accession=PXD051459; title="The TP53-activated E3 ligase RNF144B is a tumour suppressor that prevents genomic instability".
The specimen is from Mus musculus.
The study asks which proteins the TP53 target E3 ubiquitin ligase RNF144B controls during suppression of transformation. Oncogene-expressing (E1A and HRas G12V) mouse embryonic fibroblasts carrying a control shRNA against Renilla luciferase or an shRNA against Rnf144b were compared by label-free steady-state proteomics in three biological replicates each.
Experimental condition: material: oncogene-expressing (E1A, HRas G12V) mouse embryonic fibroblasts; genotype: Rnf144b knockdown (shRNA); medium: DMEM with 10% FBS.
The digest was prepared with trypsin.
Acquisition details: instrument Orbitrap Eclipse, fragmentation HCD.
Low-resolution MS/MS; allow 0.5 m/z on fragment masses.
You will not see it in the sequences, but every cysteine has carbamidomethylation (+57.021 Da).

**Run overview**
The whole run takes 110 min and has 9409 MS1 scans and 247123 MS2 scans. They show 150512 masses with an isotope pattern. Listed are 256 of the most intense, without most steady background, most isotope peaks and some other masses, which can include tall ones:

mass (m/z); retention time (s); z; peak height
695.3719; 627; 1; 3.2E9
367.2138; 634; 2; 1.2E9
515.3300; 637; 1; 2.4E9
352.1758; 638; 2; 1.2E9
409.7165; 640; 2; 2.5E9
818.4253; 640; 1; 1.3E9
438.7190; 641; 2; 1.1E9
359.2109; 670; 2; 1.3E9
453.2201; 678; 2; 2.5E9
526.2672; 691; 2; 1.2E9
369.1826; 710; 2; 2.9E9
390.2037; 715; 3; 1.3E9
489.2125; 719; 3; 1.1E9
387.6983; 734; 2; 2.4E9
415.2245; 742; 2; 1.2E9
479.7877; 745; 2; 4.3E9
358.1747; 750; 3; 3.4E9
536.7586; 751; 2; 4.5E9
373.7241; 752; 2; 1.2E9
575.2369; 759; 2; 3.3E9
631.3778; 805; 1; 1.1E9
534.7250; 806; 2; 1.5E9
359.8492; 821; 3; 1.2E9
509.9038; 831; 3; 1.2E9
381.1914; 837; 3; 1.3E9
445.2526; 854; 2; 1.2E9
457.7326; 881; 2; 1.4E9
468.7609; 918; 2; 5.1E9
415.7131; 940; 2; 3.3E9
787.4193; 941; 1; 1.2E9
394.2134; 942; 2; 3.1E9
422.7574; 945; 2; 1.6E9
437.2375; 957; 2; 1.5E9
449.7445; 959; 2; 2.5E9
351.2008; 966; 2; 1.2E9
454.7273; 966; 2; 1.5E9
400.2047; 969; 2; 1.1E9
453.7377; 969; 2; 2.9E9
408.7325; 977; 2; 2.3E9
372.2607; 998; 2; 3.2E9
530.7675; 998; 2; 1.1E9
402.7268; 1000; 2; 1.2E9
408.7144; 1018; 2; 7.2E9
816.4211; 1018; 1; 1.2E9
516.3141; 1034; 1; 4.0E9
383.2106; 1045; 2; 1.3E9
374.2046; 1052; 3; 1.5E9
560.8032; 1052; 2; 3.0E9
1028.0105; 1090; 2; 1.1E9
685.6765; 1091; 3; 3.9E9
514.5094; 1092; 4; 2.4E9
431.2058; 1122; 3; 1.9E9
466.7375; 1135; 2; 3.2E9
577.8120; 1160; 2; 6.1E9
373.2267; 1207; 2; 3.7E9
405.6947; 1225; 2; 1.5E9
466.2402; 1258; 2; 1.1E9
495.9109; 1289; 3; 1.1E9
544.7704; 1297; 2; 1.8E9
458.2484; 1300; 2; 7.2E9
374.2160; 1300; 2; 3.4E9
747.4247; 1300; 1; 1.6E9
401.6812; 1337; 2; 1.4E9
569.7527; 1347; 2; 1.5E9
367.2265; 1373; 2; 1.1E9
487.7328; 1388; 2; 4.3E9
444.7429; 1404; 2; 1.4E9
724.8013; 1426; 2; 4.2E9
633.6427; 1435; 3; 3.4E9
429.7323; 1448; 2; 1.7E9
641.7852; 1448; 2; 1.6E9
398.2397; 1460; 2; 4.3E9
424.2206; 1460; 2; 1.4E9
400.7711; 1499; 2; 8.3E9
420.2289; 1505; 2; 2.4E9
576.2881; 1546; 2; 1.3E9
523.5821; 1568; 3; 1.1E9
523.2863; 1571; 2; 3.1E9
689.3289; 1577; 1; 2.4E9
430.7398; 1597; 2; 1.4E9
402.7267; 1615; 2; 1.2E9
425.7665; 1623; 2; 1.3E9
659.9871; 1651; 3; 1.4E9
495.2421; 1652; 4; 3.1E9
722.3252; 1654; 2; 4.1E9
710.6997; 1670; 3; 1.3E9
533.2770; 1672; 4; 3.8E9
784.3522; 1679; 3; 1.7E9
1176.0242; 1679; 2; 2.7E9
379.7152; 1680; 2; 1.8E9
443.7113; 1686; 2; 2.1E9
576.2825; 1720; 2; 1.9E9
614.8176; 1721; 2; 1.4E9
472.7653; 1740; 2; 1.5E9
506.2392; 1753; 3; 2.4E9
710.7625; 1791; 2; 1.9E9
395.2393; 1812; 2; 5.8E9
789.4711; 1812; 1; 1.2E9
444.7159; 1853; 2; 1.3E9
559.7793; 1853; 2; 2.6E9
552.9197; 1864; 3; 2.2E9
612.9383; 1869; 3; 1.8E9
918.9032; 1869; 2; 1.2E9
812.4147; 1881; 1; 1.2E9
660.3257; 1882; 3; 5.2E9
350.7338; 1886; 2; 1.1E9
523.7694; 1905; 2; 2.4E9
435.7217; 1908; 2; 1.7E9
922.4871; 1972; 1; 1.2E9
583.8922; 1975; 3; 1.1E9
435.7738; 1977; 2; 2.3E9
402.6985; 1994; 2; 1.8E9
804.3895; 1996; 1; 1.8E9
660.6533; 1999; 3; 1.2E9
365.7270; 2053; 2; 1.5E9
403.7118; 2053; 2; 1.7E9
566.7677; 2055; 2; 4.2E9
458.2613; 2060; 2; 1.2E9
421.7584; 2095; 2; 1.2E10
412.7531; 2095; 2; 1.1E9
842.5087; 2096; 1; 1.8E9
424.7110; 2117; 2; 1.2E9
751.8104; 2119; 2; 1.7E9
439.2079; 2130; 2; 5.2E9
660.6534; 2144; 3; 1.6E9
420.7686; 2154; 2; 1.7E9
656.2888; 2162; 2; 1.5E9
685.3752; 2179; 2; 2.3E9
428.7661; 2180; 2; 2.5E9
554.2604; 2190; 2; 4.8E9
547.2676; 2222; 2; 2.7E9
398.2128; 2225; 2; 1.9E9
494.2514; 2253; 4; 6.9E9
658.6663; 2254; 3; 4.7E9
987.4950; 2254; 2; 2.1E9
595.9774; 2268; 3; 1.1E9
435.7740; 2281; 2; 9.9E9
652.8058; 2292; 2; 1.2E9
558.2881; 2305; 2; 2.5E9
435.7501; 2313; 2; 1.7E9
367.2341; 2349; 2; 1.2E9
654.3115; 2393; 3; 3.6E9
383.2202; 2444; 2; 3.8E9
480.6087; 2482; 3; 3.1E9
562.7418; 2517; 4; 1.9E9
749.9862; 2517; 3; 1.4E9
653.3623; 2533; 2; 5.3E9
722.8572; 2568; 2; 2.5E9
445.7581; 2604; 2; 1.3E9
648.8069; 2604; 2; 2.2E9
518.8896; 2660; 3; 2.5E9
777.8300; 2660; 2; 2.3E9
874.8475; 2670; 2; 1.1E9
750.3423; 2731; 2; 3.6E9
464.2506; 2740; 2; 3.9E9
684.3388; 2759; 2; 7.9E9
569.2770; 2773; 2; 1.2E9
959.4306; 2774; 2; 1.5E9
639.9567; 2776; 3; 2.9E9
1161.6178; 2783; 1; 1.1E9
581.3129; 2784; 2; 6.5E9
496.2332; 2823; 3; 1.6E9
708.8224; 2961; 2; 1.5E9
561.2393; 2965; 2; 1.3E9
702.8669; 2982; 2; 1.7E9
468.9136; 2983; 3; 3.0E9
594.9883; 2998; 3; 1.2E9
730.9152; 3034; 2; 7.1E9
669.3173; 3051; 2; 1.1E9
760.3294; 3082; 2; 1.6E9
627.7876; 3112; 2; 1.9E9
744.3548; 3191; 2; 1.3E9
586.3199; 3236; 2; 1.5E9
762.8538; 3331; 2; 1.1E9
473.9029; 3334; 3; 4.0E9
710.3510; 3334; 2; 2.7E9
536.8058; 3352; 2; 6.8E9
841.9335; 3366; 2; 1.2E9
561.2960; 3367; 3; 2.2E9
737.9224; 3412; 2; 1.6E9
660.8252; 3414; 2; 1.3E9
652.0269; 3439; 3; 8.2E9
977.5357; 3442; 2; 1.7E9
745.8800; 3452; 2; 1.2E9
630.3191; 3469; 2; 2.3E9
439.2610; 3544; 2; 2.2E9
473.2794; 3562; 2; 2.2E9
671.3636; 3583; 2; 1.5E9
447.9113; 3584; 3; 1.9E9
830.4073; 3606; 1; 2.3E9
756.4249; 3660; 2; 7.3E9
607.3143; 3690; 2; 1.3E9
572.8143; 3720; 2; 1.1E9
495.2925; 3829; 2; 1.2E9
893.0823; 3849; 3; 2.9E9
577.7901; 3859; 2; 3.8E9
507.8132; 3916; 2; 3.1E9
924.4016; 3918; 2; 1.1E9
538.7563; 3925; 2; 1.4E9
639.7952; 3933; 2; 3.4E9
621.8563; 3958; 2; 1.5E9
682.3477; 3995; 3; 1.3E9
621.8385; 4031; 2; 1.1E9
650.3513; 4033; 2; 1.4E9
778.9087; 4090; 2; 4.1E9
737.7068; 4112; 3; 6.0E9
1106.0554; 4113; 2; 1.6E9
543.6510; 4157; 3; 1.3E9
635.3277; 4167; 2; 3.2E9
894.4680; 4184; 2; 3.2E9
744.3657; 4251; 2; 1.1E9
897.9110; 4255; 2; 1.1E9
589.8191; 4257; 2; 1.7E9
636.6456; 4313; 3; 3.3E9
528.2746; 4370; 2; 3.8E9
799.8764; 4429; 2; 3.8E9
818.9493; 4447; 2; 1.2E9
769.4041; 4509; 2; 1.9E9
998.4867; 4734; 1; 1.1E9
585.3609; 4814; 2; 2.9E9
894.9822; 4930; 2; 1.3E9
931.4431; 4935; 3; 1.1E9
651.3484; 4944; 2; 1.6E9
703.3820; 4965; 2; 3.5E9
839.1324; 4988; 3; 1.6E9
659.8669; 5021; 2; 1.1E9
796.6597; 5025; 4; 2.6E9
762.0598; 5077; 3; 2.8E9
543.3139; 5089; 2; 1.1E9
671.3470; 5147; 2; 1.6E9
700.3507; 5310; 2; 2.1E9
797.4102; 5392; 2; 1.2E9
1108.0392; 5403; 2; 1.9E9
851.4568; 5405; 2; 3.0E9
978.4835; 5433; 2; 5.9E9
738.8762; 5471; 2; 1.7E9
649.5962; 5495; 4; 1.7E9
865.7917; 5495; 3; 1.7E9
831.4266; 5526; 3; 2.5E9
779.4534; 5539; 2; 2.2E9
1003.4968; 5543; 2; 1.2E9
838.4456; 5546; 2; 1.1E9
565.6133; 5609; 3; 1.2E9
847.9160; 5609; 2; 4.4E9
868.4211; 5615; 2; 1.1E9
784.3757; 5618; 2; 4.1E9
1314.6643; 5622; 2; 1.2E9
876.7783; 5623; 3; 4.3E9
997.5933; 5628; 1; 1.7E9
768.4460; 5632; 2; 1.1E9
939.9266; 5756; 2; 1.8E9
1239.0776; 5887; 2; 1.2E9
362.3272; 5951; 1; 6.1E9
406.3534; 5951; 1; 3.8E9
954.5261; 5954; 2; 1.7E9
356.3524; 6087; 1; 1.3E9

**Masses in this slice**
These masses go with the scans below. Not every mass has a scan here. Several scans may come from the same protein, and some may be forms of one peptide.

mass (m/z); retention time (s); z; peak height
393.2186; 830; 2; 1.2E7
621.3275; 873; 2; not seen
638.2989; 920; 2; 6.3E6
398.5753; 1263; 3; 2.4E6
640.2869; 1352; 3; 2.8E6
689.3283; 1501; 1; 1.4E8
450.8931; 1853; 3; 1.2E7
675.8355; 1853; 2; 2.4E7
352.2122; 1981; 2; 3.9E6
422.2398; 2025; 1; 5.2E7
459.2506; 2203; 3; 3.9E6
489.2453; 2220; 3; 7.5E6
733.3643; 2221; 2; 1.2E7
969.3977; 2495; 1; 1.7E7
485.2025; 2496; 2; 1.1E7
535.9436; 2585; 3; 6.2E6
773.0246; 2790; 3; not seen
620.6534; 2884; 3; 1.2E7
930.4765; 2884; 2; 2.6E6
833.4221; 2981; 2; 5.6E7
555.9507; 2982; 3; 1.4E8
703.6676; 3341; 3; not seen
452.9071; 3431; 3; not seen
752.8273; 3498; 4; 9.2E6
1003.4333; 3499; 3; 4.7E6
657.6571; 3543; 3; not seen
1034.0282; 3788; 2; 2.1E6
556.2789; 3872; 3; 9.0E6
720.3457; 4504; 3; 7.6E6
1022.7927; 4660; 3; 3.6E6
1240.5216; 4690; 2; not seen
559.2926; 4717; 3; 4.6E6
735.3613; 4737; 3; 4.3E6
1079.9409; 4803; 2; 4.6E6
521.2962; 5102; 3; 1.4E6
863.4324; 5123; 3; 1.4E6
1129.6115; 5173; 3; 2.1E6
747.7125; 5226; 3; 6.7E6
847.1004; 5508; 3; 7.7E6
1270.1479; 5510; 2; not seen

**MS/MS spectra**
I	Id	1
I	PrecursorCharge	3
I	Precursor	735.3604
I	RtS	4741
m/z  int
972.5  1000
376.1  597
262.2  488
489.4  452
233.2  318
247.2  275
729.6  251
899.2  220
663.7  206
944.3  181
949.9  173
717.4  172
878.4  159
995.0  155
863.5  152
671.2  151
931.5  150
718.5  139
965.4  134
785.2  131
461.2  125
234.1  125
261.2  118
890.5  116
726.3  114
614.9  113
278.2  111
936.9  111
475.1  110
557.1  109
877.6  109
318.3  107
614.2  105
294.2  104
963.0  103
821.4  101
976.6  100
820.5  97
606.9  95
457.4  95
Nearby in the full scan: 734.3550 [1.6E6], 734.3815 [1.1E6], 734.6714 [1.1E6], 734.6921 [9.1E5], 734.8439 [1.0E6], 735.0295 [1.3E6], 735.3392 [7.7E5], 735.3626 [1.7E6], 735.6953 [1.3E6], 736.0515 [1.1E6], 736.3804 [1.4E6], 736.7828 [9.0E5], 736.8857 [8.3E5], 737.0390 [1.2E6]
Possible identities:
- FMTLVASQFASSYVFYWR isolated at M+1	50%
- other	50%
From: Probable tRNA(His) guanylyltransferase (Thg1l, Q9CY52), if the peptide is right
Assignments: 663.7 -> y10^2; 717.4 -> b13^2; 878.4 -> b8; 671.2 -> y4; 261.2 -> b2-18; 963.0 -> y16^2

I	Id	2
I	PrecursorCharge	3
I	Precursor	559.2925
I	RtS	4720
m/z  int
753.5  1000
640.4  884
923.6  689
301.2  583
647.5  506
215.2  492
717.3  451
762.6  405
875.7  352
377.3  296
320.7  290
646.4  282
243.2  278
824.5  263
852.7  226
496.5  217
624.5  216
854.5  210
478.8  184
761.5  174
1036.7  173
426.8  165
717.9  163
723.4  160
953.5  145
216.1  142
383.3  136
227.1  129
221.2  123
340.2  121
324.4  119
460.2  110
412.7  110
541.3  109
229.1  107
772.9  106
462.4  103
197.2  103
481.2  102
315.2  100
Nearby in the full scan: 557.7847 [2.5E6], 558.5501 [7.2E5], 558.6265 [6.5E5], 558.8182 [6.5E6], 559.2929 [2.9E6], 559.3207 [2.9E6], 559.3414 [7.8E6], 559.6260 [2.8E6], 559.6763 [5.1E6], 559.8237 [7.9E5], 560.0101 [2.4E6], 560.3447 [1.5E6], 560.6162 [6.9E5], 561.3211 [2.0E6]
Possible identities: no confident match

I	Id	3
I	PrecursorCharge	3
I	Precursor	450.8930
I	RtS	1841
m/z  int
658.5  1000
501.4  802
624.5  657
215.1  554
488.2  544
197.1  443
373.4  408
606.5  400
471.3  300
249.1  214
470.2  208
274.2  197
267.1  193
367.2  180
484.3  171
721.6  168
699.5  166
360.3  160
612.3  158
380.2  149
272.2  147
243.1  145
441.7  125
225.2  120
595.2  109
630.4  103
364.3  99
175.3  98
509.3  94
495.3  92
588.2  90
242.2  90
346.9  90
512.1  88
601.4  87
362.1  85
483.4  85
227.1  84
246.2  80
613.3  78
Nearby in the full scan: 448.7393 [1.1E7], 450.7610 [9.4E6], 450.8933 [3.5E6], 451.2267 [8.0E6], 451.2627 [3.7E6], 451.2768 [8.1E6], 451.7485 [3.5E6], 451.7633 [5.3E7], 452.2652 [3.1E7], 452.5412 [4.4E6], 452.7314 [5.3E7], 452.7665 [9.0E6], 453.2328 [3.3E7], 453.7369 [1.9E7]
Possible identities:
- EHIEDPEQVVR	99%
From: Deoxyhypusine hydroxylase (Dohh, Q99LN9)
Assignments: 501.4 -> y4; 373.4 -> y3; 249.1 -> b2-18; 274.2 -> y2; 267.1 -> b2; 380.2 -> b3; 630.4 -> y5; 364.3 -> y6^2; 509.3 -> b4; 483.4 -> y4-18; 246.2 -> b4-18^2

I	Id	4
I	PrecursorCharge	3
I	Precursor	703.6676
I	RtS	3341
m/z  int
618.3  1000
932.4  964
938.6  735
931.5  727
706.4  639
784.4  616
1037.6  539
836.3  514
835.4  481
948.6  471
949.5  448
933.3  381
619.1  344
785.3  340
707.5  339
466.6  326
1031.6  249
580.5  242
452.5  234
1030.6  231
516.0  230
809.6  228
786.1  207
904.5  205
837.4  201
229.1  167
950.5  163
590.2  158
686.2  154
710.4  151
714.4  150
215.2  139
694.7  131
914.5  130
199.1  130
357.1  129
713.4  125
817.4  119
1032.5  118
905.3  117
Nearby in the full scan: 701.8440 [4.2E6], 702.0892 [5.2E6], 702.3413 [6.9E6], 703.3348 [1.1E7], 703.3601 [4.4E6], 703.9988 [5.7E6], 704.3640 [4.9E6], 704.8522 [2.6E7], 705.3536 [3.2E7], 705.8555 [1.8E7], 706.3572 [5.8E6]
Possible identities:
- TYSADLALVDFQHASEDAR	90%
From: Leukocyte elastase inhibitor C (Serpinb1c, Q5SV42)
Assignments: 932.4 -> b17^2; 835.4 -> b8; 1031.6 -> b10-18; 229.1 -> y2-17; 694.7 -> y12^2; 817.4 -> b8-18; 1032.5 -> b10-18 iso1

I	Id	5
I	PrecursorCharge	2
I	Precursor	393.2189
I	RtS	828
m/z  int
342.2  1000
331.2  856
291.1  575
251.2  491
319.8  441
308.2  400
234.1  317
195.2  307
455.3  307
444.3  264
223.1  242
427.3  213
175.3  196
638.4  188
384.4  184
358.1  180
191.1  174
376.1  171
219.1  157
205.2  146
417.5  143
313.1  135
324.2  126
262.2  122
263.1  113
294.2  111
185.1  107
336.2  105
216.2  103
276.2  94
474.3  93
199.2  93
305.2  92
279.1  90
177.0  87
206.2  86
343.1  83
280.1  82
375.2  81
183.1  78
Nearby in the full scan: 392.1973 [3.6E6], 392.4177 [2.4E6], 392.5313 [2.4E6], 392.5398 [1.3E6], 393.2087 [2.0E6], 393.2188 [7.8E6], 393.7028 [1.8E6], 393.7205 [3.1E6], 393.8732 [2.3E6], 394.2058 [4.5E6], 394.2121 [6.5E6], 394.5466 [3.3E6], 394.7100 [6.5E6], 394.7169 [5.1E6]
Possible identities:
- FGHIPSK	99%
From: Nuclear pore complex protein Nup98-Nup96 (Nup98, Q6PFD9)
Assignments: 342.2 -> b3; 331.2 -> y3; 291.1 -> y5^2; 319.8 -> y6^2; 234.1 -> y2; 455.3 -> b4; 444.3 -> y4; 427.3 -> y4-17 or a4; 638.4 -> y6; 384.4 -> p-18^2; 205.2 -> b2; 324.2 -> b3-18; 216.2 -> y2-18

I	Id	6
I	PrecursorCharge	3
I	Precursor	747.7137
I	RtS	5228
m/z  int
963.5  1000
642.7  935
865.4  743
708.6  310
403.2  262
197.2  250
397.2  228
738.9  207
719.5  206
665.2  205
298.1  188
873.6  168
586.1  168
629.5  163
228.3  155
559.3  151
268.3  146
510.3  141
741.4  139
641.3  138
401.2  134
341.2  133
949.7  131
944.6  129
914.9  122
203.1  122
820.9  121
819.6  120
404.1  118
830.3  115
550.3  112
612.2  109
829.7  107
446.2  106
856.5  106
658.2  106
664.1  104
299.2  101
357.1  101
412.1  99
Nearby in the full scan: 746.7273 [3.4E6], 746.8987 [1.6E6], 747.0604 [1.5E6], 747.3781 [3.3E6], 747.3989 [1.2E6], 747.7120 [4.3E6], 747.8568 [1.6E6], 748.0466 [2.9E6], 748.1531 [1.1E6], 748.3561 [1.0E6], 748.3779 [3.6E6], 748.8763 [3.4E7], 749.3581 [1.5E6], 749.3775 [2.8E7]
Possible identities:
- DSIPVAELSASGPFESHDLLR isolated at M+1	90%
From: Proteasome maturation protein (Pomp, Q9CQT5)
Assignments: 642.7 -> y18^3; 865.4 -> y16^2; 708.6 -> y13^2; 665.2 -> y12^2; 298.1 -> b3-18; 586.1 -> y10^2; 629.5 -> y11^2; 741.4 -> p-18^3; 401.2 -> y3; 914.9 -> y17^2; 203.1 -> b2; 829.7 -> y15^2

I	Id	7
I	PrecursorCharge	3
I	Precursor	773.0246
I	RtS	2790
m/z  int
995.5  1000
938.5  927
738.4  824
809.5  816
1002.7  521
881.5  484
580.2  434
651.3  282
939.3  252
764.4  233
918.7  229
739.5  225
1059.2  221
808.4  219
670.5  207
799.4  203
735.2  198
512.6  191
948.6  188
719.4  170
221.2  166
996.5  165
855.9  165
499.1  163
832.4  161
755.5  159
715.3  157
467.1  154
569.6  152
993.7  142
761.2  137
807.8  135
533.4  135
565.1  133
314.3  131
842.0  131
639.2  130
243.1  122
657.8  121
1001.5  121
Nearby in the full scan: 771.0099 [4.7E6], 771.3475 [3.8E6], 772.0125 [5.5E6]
Possible identities:
- AAGNQNFRN(+0.98)GQYGEASALYER	75%
- other	25%
From: Mitochondrial import receptor subunit TOM34 (Tomm34, Q9CYG7), if the peptide is right
Assignments: 995.5 -> y9; 938.5 -> y8; 738.4 -> y6; 809.5 -> y7; 1002.7 -> y17^2; 881.5 -> y15^2; 651.3 -> y5; 739.5 -> y6 iso1; 996.5 -> y9 iso1; 314.3 -> b4

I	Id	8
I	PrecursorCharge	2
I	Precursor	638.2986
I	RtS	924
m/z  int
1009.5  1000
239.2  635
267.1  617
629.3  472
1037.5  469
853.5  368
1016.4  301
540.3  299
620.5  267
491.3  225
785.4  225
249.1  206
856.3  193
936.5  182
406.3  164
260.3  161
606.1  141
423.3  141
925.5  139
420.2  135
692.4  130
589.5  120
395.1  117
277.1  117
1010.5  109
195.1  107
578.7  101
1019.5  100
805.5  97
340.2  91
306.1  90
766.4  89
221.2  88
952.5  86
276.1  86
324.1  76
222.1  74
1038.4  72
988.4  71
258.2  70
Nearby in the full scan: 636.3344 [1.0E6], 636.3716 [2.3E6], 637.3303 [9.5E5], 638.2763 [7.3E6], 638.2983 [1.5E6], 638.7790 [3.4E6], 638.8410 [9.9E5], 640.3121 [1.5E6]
Possible identities:
- THTMLGTEEEK	99%
From: WASH complex subunit 1 (Washc1, Q8VDD8)
Assignments: 239.2 -> b2; 629.3 -> p-18^2; 1037.5 -> y9; 853.5 -> b8-18; 936.5 -> y8; 692.4 -> y6; 1019.5 -> y9-18; 805.5 -> y7; 340.2 -> b3; 221.2 -> b2-18; 276.1 -> y2; 1038.4 -> y9 iso1; 258.2 -> y2-18

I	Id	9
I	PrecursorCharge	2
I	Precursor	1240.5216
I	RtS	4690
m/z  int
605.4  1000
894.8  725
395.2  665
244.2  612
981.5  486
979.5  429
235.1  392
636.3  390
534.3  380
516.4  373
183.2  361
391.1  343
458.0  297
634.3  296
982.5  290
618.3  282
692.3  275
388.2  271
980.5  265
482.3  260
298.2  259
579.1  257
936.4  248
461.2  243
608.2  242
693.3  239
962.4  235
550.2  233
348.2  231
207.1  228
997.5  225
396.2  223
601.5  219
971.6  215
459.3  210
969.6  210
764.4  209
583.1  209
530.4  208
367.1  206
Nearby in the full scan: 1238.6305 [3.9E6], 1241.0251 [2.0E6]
Possible identities:
- YACSPLPSYLEGCGCMVEEEK isolated at M+1	90%
From: Nuclear pore complex protein Nup98-Nup96 (Nup98, Q6PFD9)
Assignments: 894.8 -> y15^2; 395.2 -> b3; 981.5 -> y8; 235.1 -> b2; 534.3 -> y4; 982.5 -> y8 iso1; 692.3 -> b6; 388.2 -> y3-17; 482.3 -> b4; 579.1 -> b5; 207.1 -> a2; 396.2 -> b3 iso1; 764.4 -> y6; 367.1 -> a3

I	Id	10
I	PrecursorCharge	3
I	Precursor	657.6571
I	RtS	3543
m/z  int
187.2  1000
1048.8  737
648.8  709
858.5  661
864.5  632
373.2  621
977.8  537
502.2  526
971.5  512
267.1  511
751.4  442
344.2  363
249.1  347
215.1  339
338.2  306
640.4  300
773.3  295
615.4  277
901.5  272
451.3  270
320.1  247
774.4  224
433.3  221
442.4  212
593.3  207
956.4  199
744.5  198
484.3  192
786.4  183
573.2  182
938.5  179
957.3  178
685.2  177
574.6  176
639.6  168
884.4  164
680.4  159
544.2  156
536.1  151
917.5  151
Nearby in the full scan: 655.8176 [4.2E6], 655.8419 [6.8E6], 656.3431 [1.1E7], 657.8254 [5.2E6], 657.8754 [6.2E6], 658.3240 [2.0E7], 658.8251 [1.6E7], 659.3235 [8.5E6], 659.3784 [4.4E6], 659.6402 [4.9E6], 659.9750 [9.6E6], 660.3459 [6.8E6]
Possible identities:
- TPQQAEMLGLQAEAPEEK isolated at M+1	90%
From: Zinc finger protein ZPR1 (Zpr1, Q62384)
Assignments: 502.2 -> y4; 773.3 -> y7; 901.5 -> y8; 451.3 -> y8^2; 956.4 -> b9; 484.3 -> y4-18; 786.4 -> b7; 573.2 -> y5; 938.5 -> b9-18; 884.4 -> y8-17; 536.1 -> y10^2

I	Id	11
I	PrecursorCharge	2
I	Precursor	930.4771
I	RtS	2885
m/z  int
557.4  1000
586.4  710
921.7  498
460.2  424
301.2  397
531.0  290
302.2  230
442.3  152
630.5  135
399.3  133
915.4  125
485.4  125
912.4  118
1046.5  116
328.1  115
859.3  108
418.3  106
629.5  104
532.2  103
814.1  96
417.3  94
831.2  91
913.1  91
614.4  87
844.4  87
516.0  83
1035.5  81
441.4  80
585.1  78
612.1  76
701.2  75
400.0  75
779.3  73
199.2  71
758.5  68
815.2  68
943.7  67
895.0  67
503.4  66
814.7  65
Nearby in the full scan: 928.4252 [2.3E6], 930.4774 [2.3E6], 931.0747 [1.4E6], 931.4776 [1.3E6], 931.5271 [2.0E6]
Possible identities:
- VVSRN(+0.98)GESSELDLQGIR	95%
From: Protein canopy homolog 2 (Cnpy2, Q9QXT0)
Assignments: 557.4 -> b5; 586.4 -> y5; 921.7 -> p-18^2; 442.3 -> b4; 1046.5 -> b10; 614.4 -> b6; 516.0 -> y9^2; 199.2 -> b2; 758.5 -> b14^2; 943.7 -> y8; 814.7 -> y7

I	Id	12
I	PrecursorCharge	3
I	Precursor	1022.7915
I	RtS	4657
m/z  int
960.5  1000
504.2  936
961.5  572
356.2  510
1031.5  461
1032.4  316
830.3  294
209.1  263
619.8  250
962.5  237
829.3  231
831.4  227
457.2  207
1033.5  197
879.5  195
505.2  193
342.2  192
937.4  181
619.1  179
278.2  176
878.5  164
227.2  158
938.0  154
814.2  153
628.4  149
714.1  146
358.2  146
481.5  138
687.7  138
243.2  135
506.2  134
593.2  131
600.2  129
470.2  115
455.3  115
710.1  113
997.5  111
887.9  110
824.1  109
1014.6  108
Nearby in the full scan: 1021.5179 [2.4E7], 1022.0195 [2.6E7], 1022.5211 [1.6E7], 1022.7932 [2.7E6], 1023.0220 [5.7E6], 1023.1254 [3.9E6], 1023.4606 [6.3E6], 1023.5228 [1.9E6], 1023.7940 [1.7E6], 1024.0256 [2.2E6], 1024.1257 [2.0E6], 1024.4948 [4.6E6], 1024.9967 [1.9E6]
Possible identities:
- AHFIMNDPAGNSYLQNVYAPEDDPEMK	99%
From: Zinc finger protein ZPR1 (Zpr1, Q62384)
Assignments: 960.5 -> y8; 504.2 -> y4; 961.5 -> y8 iso1; 356.2 -> b3; 1031.5 -> y9; 1032.4 -> y9 iso1; 830.3 -> b15^2; 209.1 -> b2; 829.3 -> b7; 505.2 -> y4 iso1; 937.4 -> b17^2; 619.1 -> y5; 278.2 -> y2; 878.5 -> b16-18^2; 628.4 -> b12^2; 600.2 -> b5; 710.1 -> b13^2; 997.5 -> b9

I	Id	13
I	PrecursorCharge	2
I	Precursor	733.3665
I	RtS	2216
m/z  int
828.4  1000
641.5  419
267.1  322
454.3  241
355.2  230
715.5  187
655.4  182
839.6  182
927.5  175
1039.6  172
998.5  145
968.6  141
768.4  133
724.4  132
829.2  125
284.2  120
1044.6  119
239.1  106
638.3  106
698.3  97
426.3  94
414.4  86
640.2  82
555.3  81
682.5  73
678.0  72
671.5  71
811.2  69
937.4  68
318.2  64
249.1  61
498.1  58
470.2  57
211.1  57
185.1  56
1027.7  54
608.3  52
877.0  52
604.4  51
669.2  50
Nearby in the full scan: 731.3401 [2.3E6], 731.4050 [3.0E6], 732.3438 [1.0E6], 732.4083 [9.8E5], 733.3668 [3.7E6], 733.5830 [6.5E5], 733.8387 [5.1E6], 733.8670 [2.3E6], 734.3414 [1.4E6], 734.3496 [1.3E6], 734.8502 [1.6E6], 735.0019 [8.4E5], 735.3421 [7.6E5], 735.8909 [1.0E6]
Possible identities:
- HECAEALGAIARPA	99%
From: Deoxyhypusine hydroxylase (Dohh, Q99LN9)
Assignments: 267.1 -> b2; 655.4 -> y7; 839.6 -> y9; 1039.6 -> y11; 968.6 -> y10; 768.4 -> y8; 724.4 -> p-18^2; 239.1 -> a2; 698.3 -> b6; 414.4 -> y4; 249.1 -> b2-18; 498.1 -> b4; 470.2 -> a4

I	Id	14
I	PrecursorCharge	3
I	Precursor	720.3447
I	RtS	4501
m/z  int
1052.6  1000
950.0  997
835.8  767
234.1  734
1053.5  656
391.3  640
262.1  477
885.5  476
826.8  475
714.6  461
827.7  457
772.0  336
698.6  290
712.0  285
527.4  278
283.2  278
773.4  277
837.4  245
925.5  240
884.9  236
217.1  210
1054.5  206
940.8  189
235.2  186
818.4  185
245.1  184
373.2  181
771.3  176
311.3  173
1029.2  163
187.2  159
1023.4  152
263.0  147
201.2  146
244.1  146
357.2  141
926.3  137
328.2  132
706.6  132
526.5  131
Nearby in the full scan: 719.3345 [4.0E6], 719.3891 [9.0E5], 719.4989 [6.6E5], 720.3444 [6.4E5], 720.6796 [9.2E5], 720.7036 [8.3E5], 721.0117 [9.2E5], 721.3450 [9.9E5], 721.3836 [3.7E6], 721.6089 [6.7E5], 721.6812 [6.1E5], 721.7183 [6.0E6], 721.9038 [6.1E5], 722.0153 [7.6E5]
Possible identities:
- NFEVQDTCLPHCWVVVR	99%
From: Probable tRNA(His) guanylyltransferase (Thg1l, Q9CY52)
Assignments: 1052.6 -> y8; 234.1 -> a2; 1053.5 -> y8 iso1; 391.3 -> b3; 262.1 -> b2; 714.6 -> p-18^3; 884.9 -> y14^2 or b14-18^2; 818.4 -> y6; 245.1 -> b2-17; 373.2 -> y3; 771.3 -> y12^2; 187.2 -> y3^2; 1023.4 -> y16^2; 244.1 -> b2-18

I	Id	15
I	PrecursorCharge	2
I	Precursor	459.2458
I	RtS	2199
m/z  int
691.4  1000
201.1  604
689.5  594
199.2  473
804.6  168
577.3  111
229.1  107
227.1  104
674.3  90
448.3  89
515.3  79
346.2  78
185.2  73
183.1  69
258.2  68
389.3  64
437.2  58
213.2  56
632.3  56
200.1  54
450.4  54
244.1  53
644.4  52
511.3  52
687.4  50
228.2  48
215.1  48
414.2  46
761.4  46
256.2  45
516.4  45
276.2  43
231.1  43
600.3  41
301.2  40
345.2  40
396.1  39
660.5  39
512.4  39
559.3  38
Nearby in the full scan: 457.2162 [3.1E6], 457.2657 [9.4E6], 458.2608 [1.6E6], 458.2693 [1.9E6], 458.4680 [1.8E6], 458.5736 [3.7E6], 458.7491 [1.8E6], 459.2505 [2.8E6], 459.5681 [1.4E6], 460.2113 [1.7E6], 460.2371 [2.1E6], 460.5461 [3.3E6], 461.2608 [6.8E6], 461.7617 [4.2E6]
Possible identities: not identified

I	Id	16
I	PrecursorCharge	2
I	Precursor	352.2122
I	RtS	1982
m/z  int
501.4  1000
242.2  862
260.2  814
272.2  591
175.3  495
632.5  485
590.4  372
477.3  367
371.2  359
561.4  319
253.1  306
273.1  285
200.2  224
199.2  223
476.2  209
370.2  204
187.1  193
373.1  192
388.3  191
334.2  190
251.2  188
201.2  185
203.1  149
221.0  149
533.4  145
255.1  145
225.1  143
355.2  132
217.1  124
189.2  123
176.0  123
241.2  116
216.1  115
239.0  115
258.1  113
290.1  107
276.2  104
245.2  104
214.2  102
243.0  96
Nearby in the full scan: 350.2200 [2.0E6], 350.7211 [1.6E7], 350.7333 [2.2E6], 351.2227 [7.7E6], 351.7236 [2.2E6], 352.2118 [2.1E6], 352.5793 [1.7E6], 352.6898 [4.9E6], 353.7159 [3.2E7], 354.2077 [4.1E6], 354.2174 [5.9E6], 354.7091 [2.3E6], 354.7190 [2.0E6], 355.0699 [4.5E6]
Possible identities:
- MAGIAIK	70%
- other	30%
From: Calpain-2 catalytic subunit (Capn2, O08529), if the peptide is right
Assignments: 501.4 -> y5; 242.2 -> y2-18; 260.2 -> y2; 373.1 -> b4; 251.2 -> y5^2; 203.1 -> b2; 355.2 -> b4-18

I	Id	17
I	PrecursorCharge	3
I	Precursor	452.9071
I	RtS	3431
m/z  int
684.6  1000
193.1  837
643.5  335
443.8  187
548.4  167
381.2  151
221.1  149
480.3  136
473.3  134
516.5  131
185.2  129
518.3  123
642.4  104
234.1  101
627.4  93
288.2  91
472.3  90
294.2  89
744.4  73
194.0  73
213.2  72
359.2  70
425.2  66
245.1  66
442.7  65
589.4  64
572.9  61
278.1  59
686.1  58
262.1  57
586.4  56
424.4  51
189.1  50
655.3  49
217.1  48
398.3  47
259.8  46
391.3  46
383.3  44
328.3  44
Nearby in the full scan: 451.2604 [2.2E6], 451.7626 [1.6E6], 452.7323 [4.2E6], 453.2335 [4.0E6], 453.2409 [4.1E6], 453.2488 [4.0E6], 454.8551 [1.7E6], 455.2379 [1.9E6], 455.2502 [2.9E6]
Possible identities:
- DPLFTQHPVFR	99%
From: Peroxisomal ATPase PEX1 (Pex1, Q5BL07)
Assignments: 473.3 -> b4; 516.5 -> y8^2; 185.2 -> a2; 518.3 -> y4 or b9^2; 213.2 -> b2; 442.7 -> y7^2; 572.9 -> y9^2; 655.3 -> y5; 259.8 -> y4^2; 328.3 -> y5^2

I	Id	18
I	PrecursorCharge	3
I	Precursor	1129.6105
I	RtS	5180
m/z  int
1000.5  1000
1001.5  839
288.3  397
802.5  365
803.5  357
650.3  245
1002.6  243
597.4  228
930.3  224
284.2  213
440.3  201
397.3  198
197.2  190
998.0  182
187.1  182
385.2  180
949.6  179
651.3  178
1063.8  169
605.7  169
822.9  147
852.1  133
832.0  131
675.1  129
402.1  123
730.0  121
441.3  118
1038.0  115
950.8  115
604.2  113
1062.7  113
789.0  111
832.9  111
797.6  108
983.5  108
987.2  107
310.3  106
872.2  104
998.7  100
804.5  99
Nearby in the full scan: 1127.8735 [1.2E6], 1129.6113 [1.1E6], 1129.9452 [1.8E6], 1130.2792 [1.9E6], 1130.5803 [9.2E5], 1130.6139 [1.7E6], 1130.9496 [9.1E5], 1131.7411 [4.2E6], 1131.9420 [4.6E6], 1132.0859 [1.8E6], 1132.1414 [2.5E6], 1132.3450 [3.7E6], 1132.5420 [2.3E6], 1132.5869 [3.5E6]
Possible identities:
- RLGLPLPSDISEPTVSPVISTVQPTPTSNQQK	90%
From: WW domain-binding protein 4 (Wbp4, Q61048)
Assignments: 1000.5 -> y9; 802.5 -> y7; 650.3 -> b6; 930.3 -> b18^2; 440.3 -> b4; 385.2 -> y3-18; 949.6 -> b9; 822.9 -> b16-18^2; 832.0 -> b16^2; 950.8 -> b9 iso1; 604.2 -> y5; 1062.7 -> b10; 983.5 -> y9-17; 310.3 -> b3-17

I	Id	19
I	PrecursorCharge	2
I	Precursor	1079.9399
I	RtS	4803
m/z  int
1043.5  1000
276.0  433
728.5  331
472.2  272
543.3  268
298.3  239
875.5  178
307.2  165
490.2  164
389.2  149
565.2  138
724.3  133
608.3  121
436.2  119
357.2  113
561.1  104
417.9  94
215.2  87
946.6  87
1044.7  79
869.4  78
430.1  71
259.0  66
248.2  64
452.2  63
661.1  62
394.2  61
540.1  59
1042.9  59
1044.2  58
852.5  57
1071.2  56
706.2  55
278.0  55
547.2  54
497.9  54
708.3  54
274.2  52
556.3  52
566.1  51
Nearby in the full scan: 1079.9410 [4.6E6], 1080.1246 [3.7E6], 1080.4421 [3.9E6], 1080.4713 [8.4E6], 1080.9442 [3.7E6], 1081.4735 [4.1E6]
Possible identities:
- DCLTAYYNDPAFYEECK	99%
From: COX assembly mitochondrial protein homolog (Cmc1, Q9CPZ8)
Assignments: 1043.5 -> y8; 276.0 -> b2; 728.5 -> y5; 472.2 -> b4-18; 543.3 -> b5-18; 875.5 -> y6; 307.2 -> y2; 490.2 -> b4; 389.2 -> b3; 565.2 -> y4; 724.3 -> b6; 436.2 -> y3; 561.1 -> b5; 946.6 -> y7; 869.4 -> b7-18; 248.2 -> a2; 1071.2 -> p-18^2; 706.2 -> b6-18; 547.2 -> y4-18; 566.1 -> y4 iso1

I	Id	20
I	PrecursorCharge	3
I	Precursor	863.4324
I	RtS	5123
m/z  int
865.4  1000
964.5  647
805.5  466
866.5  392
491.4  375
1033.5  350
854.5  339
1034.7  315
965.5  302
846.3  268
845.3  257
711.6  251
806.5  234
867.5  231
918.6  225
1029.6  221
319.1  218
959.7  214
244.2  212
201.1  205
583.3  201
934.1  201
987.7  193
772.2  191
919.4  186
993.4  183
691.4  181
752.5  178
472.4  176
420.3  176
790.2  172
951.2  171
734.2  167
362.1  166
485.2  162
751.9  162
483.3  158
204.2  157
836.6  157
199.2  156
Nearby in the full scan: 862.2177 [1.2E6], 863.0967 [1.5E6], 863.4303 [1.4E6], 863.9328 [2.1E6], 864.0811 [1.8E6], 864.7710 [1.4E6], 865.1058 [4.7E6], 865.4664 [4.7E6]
Possible identities:
- RLFTFSLVNSCGTADINSLATDGK isolated at M+1	99%
From: Ubiquitin carboxyl-terminal hydrolase 4 (Usp4, P35123)
Assignments: 865.4 -> b7; 964.5 -> b8; 805.5 -> y8; 866.5 -> b7 iso1; 491.4 -> y5; 1033.5 -> y10; 965.5 -> b8 iso1; 711.6 -> y14^2; 806.5 -> y8 iso1; 918.6 -> y9 or y18^2; 319.1 -> y3; 583.3 -> b10^2; 691.4 -> y7; 752.5 -> b6; 420.3 -> y4; 204.2 -> y2

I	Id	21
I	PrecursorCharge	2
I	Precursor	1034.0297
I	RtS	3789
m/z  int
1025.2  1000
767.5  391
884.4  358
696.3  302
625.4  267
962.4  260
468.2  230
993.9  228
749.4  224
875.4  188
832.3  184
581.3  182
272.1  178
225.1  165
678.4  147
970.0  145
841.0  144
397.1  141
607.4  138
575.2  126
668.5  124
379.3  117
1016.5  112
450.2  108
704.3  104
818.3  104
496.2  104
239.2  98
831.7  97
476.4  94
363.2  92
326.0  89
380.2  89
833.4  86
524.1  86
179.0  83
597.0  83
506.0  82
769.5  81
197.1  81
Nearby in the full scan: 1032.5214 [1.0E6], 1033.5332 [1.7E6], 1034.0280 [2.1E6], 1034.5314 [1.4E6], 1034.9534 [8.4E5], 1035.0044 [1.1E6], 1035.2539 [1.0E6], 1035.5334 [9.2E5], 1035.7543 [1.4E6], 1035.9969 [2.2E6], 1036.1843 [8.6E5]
Possible identities:
- WLSHTAAPQIEEEVSLTR	99%
From: Nuclear pore complex protein Nup98-Nup96 (Nup98, Q6PFD9)
Assignments: 1025.2 -> p-18^2; 767.5 -> b7; 884.4 -> y16^2; 696.3 -> b6; 625.4 -> b5; 962.4 -> y8; 749.4 -> b7-18; 272.1 -> a2; 678.4 -> b6-18; 841.0 -> y15^2; 607.4 -> b5-18; 575.2 -> y5; 704.3 -> y6; 496.2 -> a4; 476.4 -> y4; 524.1 -> b4

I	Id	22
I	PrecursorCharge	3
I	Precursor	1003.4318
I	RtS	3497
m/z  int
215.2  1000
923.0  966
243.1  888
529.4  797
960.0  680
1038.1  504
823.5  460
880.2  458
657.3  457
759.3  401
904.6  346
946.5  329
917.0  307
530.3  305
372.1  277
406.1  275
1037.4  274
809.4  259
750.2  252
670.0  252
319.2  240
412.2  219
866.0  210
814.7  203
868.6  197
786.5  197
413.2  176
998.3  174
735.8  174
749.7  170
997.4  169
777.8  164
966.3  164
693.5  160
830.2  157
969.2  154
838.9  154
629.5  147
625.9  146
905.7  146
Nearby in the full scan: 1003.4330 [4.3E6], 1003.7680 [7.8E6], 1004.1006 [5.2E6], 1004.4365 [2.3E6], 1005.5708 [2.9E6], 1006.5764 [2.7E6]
Possible identities:
- LEYGGQTWHEHCFLCSGCEQPLGSR	99%
From: Four and a half LIM domains protein 3 (Fhl3, Q9R059)
Assignments: 215.2 -> a2; 923.0 -> y23^3; 243.1 -> b2; 529.4 -> y5; 960.0 -> b15^2; 823.5 -> b13^2; 880.2 -> b14^2; 657.3 -> y6; 904.6 -> y15^2; 946.5 -> y8; 530.3 -> y5 iso1; 406.1 -> b3; 1037.4 -> y17^2; 750.2 -> b12^2; 670.0 -> b11^2; 319.2 -> y3; 868.6 -> y22^3; 786.5 -> y7; 997.4 -> p-18^3; 969.2 -> y16^2; 625.9 -> y11^2

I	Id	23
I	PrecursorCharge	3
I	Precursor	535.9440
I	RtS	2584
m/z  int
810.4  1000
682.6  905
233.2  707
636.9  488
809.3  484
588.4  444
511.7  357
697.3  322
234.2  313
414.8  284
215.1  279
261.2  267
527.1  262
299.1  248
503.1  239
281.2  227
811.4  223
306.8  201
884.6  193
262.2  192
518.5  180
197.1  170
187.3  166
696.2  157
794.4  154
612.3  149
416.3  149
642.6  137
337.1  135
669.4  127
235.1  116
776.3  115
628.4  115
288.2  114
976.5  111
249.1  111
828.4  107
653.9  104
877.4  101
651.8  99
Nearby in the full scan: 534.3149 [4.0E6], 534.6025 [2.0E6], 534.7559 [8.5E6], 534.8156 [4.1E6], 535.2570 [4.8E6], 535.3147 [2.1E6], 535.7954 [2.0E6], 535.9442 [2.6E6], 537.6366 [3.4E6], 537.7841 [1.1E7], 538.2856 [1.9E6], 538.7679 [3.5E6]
Possible identities:
- ELGMGPHGSAGPVQLR	99%
From: Proteasome subunit beta type-1 (Psmb1, O09061)
Assignments: 682.6 -> y14^2; 588.4 -> y12^2; 511.7 -> y10^2; 215.1 -> a2; 306.8 -> y5^2; 884.6 -> y9; 612.3 -> y5; 416.3 -> y3; 669.4 -> y6; 288.2 -> y2; 976.5 -> b11-18; 653.9 -> y13^2

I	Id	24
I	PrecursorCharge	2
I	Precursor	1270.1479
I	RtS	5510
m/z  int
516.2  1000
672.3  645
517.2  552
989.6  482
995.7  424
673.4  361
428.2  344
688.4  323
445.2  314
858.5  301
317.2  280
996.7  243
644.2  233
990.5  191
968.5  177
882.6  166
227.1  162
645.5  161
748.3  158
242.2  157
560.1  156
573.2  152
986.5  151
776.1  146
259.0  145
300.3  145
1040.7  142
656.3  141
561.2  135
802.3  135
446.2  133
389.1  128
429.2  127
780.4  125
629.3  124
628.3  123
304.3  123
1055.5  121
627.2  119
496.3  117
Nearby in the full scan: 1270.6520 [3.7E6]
Possible identities:
- RFPDGVPLLDPIDDMGIQDQGLK	99%
From: Exosome RNA helicase MTR4 (Mtrex, Q9CZU3)
Assignments: 516.2 -> b4; 672.3 -> b6; 989.6 -> y9; 995.7 -> b9; 673.4 -> b6 iso1; 428.2 -> y4-17; 688.4 -> y6; 445.2 -> y4; 858.5 -> y8; 317.2 -> y3; 996.7 -> b9 iso1; 644.2 -> a6; 990.5 -> y9 iso1; 882.6 -> b8; 242.2 -> y2-18; 560.1 -> y5; 573.2 -> b5; 776.1 -> b14^2; 300.3 -> y3-17; 429.2 -> y4-17 iso1; 304.3 -> b2

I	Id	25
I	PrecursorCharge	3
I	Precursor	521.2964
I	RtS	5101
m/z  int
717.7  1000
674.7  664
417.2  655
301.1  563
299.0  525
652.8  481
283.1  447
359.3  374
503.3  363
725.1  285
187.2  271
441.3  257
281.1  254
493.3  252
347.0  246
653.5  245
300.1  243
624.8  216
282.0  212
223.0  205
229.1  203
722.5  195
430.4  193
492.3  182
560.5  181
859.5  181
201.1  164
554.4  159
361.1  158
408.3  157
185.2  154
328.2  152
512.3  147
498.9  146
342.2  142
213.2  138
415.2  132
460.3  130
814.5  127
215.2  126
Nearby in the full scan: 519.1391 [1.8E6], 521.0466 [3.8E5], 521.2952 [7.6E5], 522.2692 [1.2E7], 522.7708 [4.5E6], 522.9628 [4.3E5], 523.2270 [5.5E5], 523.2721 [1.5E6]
Possible identities:
- IVDIIYQPQAVFR	99%
From: Notchless protein homolog 1 (Nle1, Q8VEJ4)
Assignments: 717.7 -> b6 or y6; 359.3 -> y6^2 or b6^2; 725.1 -> y12^2; 441.3 -> b4; 492.3 -> y4; 554.4 -> b5; 185.2 -> a2; 328.2 -> b3; 213.2 -> b2

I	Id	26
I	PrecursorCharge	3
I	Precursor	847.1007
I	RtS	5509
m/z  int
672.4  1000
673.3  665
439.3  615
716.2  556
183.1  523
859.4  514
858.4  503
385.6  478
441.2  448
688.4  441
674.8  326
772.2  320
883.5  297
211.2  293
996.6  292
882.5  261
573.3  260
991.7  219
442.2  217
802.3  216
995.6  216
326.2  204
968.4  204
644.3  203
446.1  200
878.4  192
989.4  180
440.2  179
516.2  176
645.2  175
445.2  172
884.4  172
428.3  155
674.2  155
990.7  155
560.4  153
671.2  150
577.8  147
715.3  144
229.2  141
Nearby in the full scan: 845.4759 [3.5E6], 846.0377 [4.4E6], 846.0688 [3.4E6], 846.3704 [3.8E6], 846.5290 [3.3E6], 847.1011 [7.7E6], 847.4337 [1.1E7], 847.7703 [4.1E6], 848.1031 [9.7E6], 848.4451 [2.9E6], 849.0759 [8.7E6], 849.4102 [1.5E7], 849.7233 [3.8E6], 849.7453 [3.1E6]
The same neutral mass as scan 24, at another charge and at about the same time. Recurring here: scan 24's b6, b8, b9, y4, y5, y6, y8 and y9.
Possible identities:
- RFPDGVPLLDPIDDMGIQDQGLK	99%
From: Exosome RNA helicase MTR4 (Mtrex, Q9CZU3)
Assignments: 672.4 -> b6; 858.4 -> y8; 385.6 -> b7^2; 688.4 -> y6; 882.5 -> b8; 573.3 -> b5; 995.6 -> b9; 989.4 -> y9; 516.2 -> b4; 445.2 -> y4; 428.3 -> y4-17; 560.4 -> y5; 715.3 -> y13^2

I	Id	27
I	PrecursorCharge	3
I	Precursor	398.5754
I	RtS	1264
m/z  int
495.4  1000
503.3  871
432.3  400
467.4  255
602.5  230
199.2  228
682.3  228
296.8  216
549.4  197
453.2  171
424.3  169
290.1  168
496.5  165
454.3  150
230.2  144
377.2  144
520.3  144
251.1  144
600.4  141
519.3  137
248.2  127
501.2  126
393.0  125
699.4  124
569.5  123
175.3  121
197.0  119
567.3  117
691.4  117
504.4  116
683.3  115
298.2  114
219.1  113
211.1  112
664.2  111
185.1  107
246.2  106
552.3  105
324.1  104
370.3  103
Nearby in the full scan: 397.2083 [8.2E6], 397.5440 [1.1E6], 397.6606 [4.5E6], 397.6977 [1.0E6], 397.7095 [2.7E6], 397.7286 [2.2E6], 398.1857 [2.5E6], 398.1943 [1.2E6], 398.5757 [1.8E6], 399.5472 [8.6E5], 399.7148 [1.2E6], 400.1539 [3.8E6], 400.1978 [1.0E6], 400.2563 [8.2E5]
Possible identities:
- ARPVAPVASVAR	99%
From: Acylpeptide hydrolase (Apeh, A0A0A6YXV0)
Assignments: 495.4 -> b5; 503.3 -> y5; 432.3 -> y4; 467.4 -> a5; 296.8 -> b6^2; 424.3 -> b4; 496.5 -> b5 iso1; 248.2 -> b5^2; 699.4 -> y7; 504.4 -> y5 iso1; 211.1 -> b2-17; 246.2 -> y2

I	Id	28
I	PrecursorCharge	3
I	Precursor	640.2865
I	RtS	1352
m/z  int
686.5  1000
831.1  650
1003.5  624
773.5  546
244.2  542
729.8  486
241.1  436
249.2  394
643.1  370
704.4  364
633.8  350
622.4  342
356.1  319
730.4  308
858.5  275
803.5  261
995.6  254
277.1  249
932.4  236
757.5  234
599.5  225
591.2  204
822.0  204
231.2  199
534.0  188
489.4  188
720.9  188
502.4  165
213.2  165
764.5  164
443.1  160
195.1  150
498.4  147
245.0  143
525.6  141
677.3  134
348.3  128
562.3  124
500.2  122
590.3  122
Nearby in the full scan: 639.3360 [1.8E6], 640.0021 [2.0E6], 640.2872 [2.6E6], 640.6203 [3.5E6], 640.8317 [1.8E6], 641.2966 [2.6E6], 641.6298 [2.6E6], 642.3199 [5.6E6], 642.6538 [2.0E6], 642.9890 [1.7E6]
Possible identities:
- EEDSSSSMAHTASVQGAPK	99%
From: WASH complex subunit 1 (Washc1, Q8VDD8)
Assignments: 686.5 -> y7 or y14^2; 831.1 -> y17^2; 773.5 -> y16^2; 244.2 -> y2; 729.8 -> y15^2; 241.1 -> b2-18; 643.1 -> y13^2; 704.4 -> b7-18; 858.5 -> y9; 995.6 -> y10; 757.5 -> y8; 599.5 -> y6 or y12^2; 822.0 -> y17-18^2; 231.2 -> a2 or b4^2; 534.0 -> y11^2; 489.4 -> y10-18^2; 720.9 -> y15-18^2; 764.5 -> y16-18^2; 443.1 -> b4-18; 498.4 -> y10^2; 500.2 -> y5

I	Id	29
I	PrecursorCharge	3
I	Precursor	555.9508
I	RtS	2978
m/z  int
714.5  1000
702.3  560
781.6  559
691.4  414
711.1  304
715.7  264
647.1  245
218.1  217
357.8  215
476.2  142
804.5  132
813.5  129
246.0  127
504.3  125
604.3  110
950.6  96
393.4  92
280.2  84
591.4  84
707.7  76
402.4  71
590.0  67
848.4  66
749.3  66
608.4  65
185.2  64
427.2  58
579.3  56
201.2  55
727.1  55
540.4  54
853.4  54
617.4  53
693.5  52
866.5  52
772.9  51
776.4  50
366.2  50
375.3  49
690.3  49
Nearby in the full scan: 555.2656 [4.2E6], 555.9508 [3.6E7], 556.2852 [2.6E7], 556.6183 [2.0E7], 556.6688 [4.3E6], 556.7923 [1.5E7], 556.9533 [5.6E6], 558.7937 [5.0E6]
Possible identities:
- NMQNVEHVPLTLDR	99%
From: Proteasome subunit beta type-1 (Psmb1, O09061)
Assignments: 714.5 -> y6; 711.1 -> y12^2; 715.7 -> y6 iso1; 647.1 -> y11^2; 218.1 -> a2; 357.8 -> y6^2; 476.2 -> y8^2; 813.5 -> y7; 246.0 -> b2; 504.3 -> y4; 950.6 -> y8; 590.0 -> y10^2; 427.2 -> b7^2; 540.4 -> y9^2; 853.4 -> b7; 617.4 -> y5; 776.4 -> y13^2

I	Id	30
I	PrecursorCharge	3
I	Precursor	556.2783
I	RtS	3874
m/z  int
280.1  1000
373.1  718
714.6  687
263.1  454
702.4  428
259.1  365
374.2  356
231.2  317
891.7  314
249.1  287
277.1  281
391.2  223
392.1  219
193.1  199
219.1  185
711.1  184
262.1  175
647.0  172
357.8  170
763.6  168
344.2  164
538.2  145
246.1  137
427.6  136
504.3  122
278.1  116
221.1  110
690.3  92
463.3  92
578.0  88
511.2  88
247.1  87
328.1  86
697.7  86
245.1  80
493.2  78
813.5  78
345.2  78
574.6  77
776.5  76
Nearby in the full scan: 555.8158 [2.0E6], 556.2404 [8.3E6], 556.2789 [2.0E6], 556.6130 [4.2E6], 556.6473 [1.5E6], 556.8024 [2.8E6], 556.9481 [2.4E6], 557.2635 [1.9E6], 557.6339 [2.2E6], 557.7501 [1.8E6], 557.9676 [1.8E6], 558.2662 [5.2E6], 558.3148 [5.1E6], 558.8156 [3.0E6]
Possible identities:
- NMQN(+0.98)VEHVPLTLDR	35%
- N(+0.98)MQNVEHVPLTLDR	30%
- NMQ(+0.98)NVEHVPLTLDR	5%
- other	30%
From: Proteasome subunit beta type-1 (Psmb1, O09061), if the peptide is right
Assignments for the first candidate: 714.6 -> y6; 357.8 -> y6^2; 246.1 -> b2; 427.6 -> b7^2; 504.3 -> y4; 245.1 -> b4^2; 813.5 -> y7

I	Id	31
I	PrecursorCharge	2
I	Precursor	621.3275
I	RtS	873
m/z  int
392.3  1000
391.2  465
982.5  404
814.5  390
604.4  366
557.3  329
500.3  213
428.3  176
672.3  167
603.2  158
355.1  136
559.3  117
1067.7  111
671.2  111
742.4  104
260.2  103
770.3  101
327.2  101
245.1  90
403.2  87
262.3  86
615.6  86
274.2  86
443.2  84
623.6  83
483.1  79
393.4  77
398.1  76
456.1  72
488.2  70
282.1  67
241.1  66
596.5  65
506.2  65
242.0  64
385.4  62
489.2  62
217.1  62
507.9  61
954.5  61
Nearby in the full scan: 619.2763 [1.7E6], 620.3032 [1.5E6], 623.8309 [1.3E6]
Possible identities:
- RVEN(+0.98)GQEPAIK	98%
From: Double-stranded RNA-specific adenosine deaminase (Adar, Q99MU3)
Assignments: 982.5 -> b9; 814.5 -> b7; 557.3 -> y5; 500.3 -> b4; 428.3 -> y4; 742.4 -> y7; 260.2 -> y2; 483.1 -> b4-17; 385.4 -> b3; 954.5 -> a9

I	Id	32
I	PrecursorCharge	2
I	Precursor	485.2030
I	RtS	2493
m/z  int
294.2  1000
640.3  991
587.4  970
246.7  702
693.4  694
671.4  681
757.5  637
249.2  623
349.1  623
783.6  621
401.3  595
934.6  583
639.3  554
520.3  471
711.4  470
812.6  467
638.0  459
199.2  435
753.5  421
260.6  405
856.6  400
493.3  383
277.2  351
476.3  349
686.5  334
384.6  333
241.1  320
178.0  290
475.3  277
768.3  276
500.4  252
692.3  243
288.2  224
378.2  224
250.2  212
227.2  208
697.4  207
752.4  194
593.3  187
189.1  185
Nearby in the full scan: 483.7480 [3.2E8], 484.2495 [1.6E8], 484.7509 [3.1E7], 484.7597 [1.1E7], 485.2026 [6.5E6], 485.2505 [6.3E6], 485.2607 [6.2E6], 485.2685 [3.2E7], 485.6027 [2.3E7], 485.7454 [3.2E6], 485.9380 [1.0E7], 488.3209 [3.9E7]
Possible identities:
- (+42.01)-SEAFDCAK	90%
From: Four and a half LIM domains protein 3 (Fhl3, Q9R059)
Assignments: 640.3 -> y5; 711.4 -> y6; 493.3 -> y4; 476.3 -> p-18^2; 241.1 -> b2-18; 475.3 -> y4-18; 378.2 -> y3; 752.4 -> b6

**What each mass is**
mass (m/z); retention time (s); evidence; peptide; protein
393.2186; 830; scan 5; FGHIPSK; Nup98
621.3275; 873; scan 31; RVEN(+0.98)GQEPAIK; Adar
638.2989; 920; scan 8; THTMLGTEEEK; Washc1
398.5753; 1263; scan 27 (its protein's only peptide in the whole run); ARPVAPVASVAR; Apeh (rests on one peptide)
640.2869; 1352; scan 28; EEDSSSSMAHTASVQGAPK; Washc1
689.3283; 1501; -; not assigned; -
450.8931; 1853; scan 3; EHIEDPEQVVR; Dohh
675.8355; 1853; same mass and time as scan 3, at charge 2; EHIEDPEQVVR; Dohh
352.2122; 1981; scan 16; MAGIAIK (uncertain); Capn2, if the peptide is right
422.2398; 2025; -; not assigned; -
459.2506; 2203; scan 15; not assigned; -
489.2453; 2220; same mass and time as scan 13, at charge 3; HECAEALGAIARPA; Dohh
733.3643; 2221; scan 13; HECAEALGAIARPA; Dohh
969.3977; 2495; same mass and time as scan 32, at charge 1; (+42.01)-SEAFDCAK; Fhl3
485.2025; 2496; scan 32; (+42.01)-SEAFDCAK; Fhl3
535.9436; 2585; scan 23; ELGMGPHGSAGPVQLR; Psmb1
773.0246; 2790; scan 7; AAGNQNFRN(+0.98)GQYGEASALYER (uncertain); Tomm34, if the peptide is right
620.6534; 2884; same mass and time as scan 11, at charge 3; VVSRN(+0.98)GESSELDLQGIR; Cnpy2
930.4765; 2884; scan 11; VVSRN(+0.98)GESSELDLQGIR; Cnpy2
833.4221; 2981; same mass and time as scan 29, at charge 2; NMQNVEHVPLTLDR; Psmb1
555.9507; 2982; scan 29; NMQNVEHVPLTLDR; Psmb1
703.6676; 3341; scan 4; TYSADLALVDFQHASEDAR; Serpinb1c
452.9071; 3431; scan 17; DPLFTQHPVFR; Pex1
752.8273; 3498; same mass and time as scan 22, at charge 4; LEYGGQTWHEHCFLCSGCEQPLGSR; Fhl3
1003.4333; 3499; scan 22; LEYGGQTWHEHCFLCSGCEQPLGSR; Fhl3
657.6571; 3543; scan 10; TPQQAEMLGLQAEAPEEK isolated at M+1; Zpr1
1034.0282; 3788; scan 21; WLSHTAAPQIEEEVSLTR; Nup98
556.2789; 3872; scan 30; NMQN(+0.98)VEHVPLTLDR (only a guess); Psmb1, if the peptide is right
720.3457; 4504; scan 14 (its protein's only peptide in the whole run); NFEVQDTCLPHCWVVVR; Thg1l (rests on one peptide)
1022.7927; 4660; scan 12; AHFIMNDPAGNSYLQNVYAPEDDPEMK; Zpr1
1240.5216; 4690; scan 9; YACSPLPSYLEGCGCMVEEEK isolated at M+1; Nup98
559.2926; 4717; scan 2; not assigned; -
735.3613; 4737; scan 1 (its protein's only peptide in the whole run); FMTLVASQFASSYVFYWR isolated at M+1 (only a guess); Thg1l, if the peptide is right (rests on one peptide)
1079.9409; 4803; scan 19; DCLTAYYNDPAFYEECK; Cmc1
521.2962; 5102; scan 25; IVDIIYQPQAVFR; Nle1
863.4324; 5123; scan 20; RLFTFSLVNSCGTADINSLATDGK isolated at M+1; Usp4
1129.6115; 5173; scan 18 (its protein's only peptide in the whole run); RLGLPLPSDISEPTVSPVISTVQPTPTSNQQK; Wbp4 (rests on one peptide)
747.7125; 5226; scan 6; DSIPVAELSASGPFESHDLLR isolated at M+1; Pomp
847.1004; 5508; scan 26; RFPDGVPLLDPIDDMGIQDQGLK; Mtrex
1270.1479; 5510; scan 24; RFPDGVPLLDPIDDMGIQDQGLK; Mtrex

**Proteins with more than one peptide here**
- Scans 3 and 13: 2 peptides of Deoxyhypusine hydroxylase (Dohh, Q99LN9). These scans cover residues 241-254 and 261-271 of its 302 residues.
- Scans 5, 9 and 21: 3 peptides of Nuclear pore complex protein Nup98-Nup96 (Nup98, Q6PFD9). These scans cover residues 1012-1018, 1308-1325 and 1461-1481 of its 1816 residues.
- Scans 8 and 28: 2 peptides of WASH complex subunit 1 (Washc1, Q8VDD8). These scans cover residues 199-209 and 343-361 of its 475 residues.
- Scans 10 and 12: 2 peptides of Zinc finger protein ZPR1 (Zpr1, Q62384). These scans cover residues 225-242 and 401-427 of its 459 residues.
- Scans 22 and 32: 2 peptides of Four and a half LIM domains protein 3 (Fhl3, Q9R059). These scans cover residues 2-9 and 115-139 of its 289 residues.
- Scans 23 and 29: 2 peptides of Proteasome subunit beta type-1 (Psmb1, O09061). These scans cover residues 13-28 and 184-197 of its 240 residues. Scan 30 may belong here too.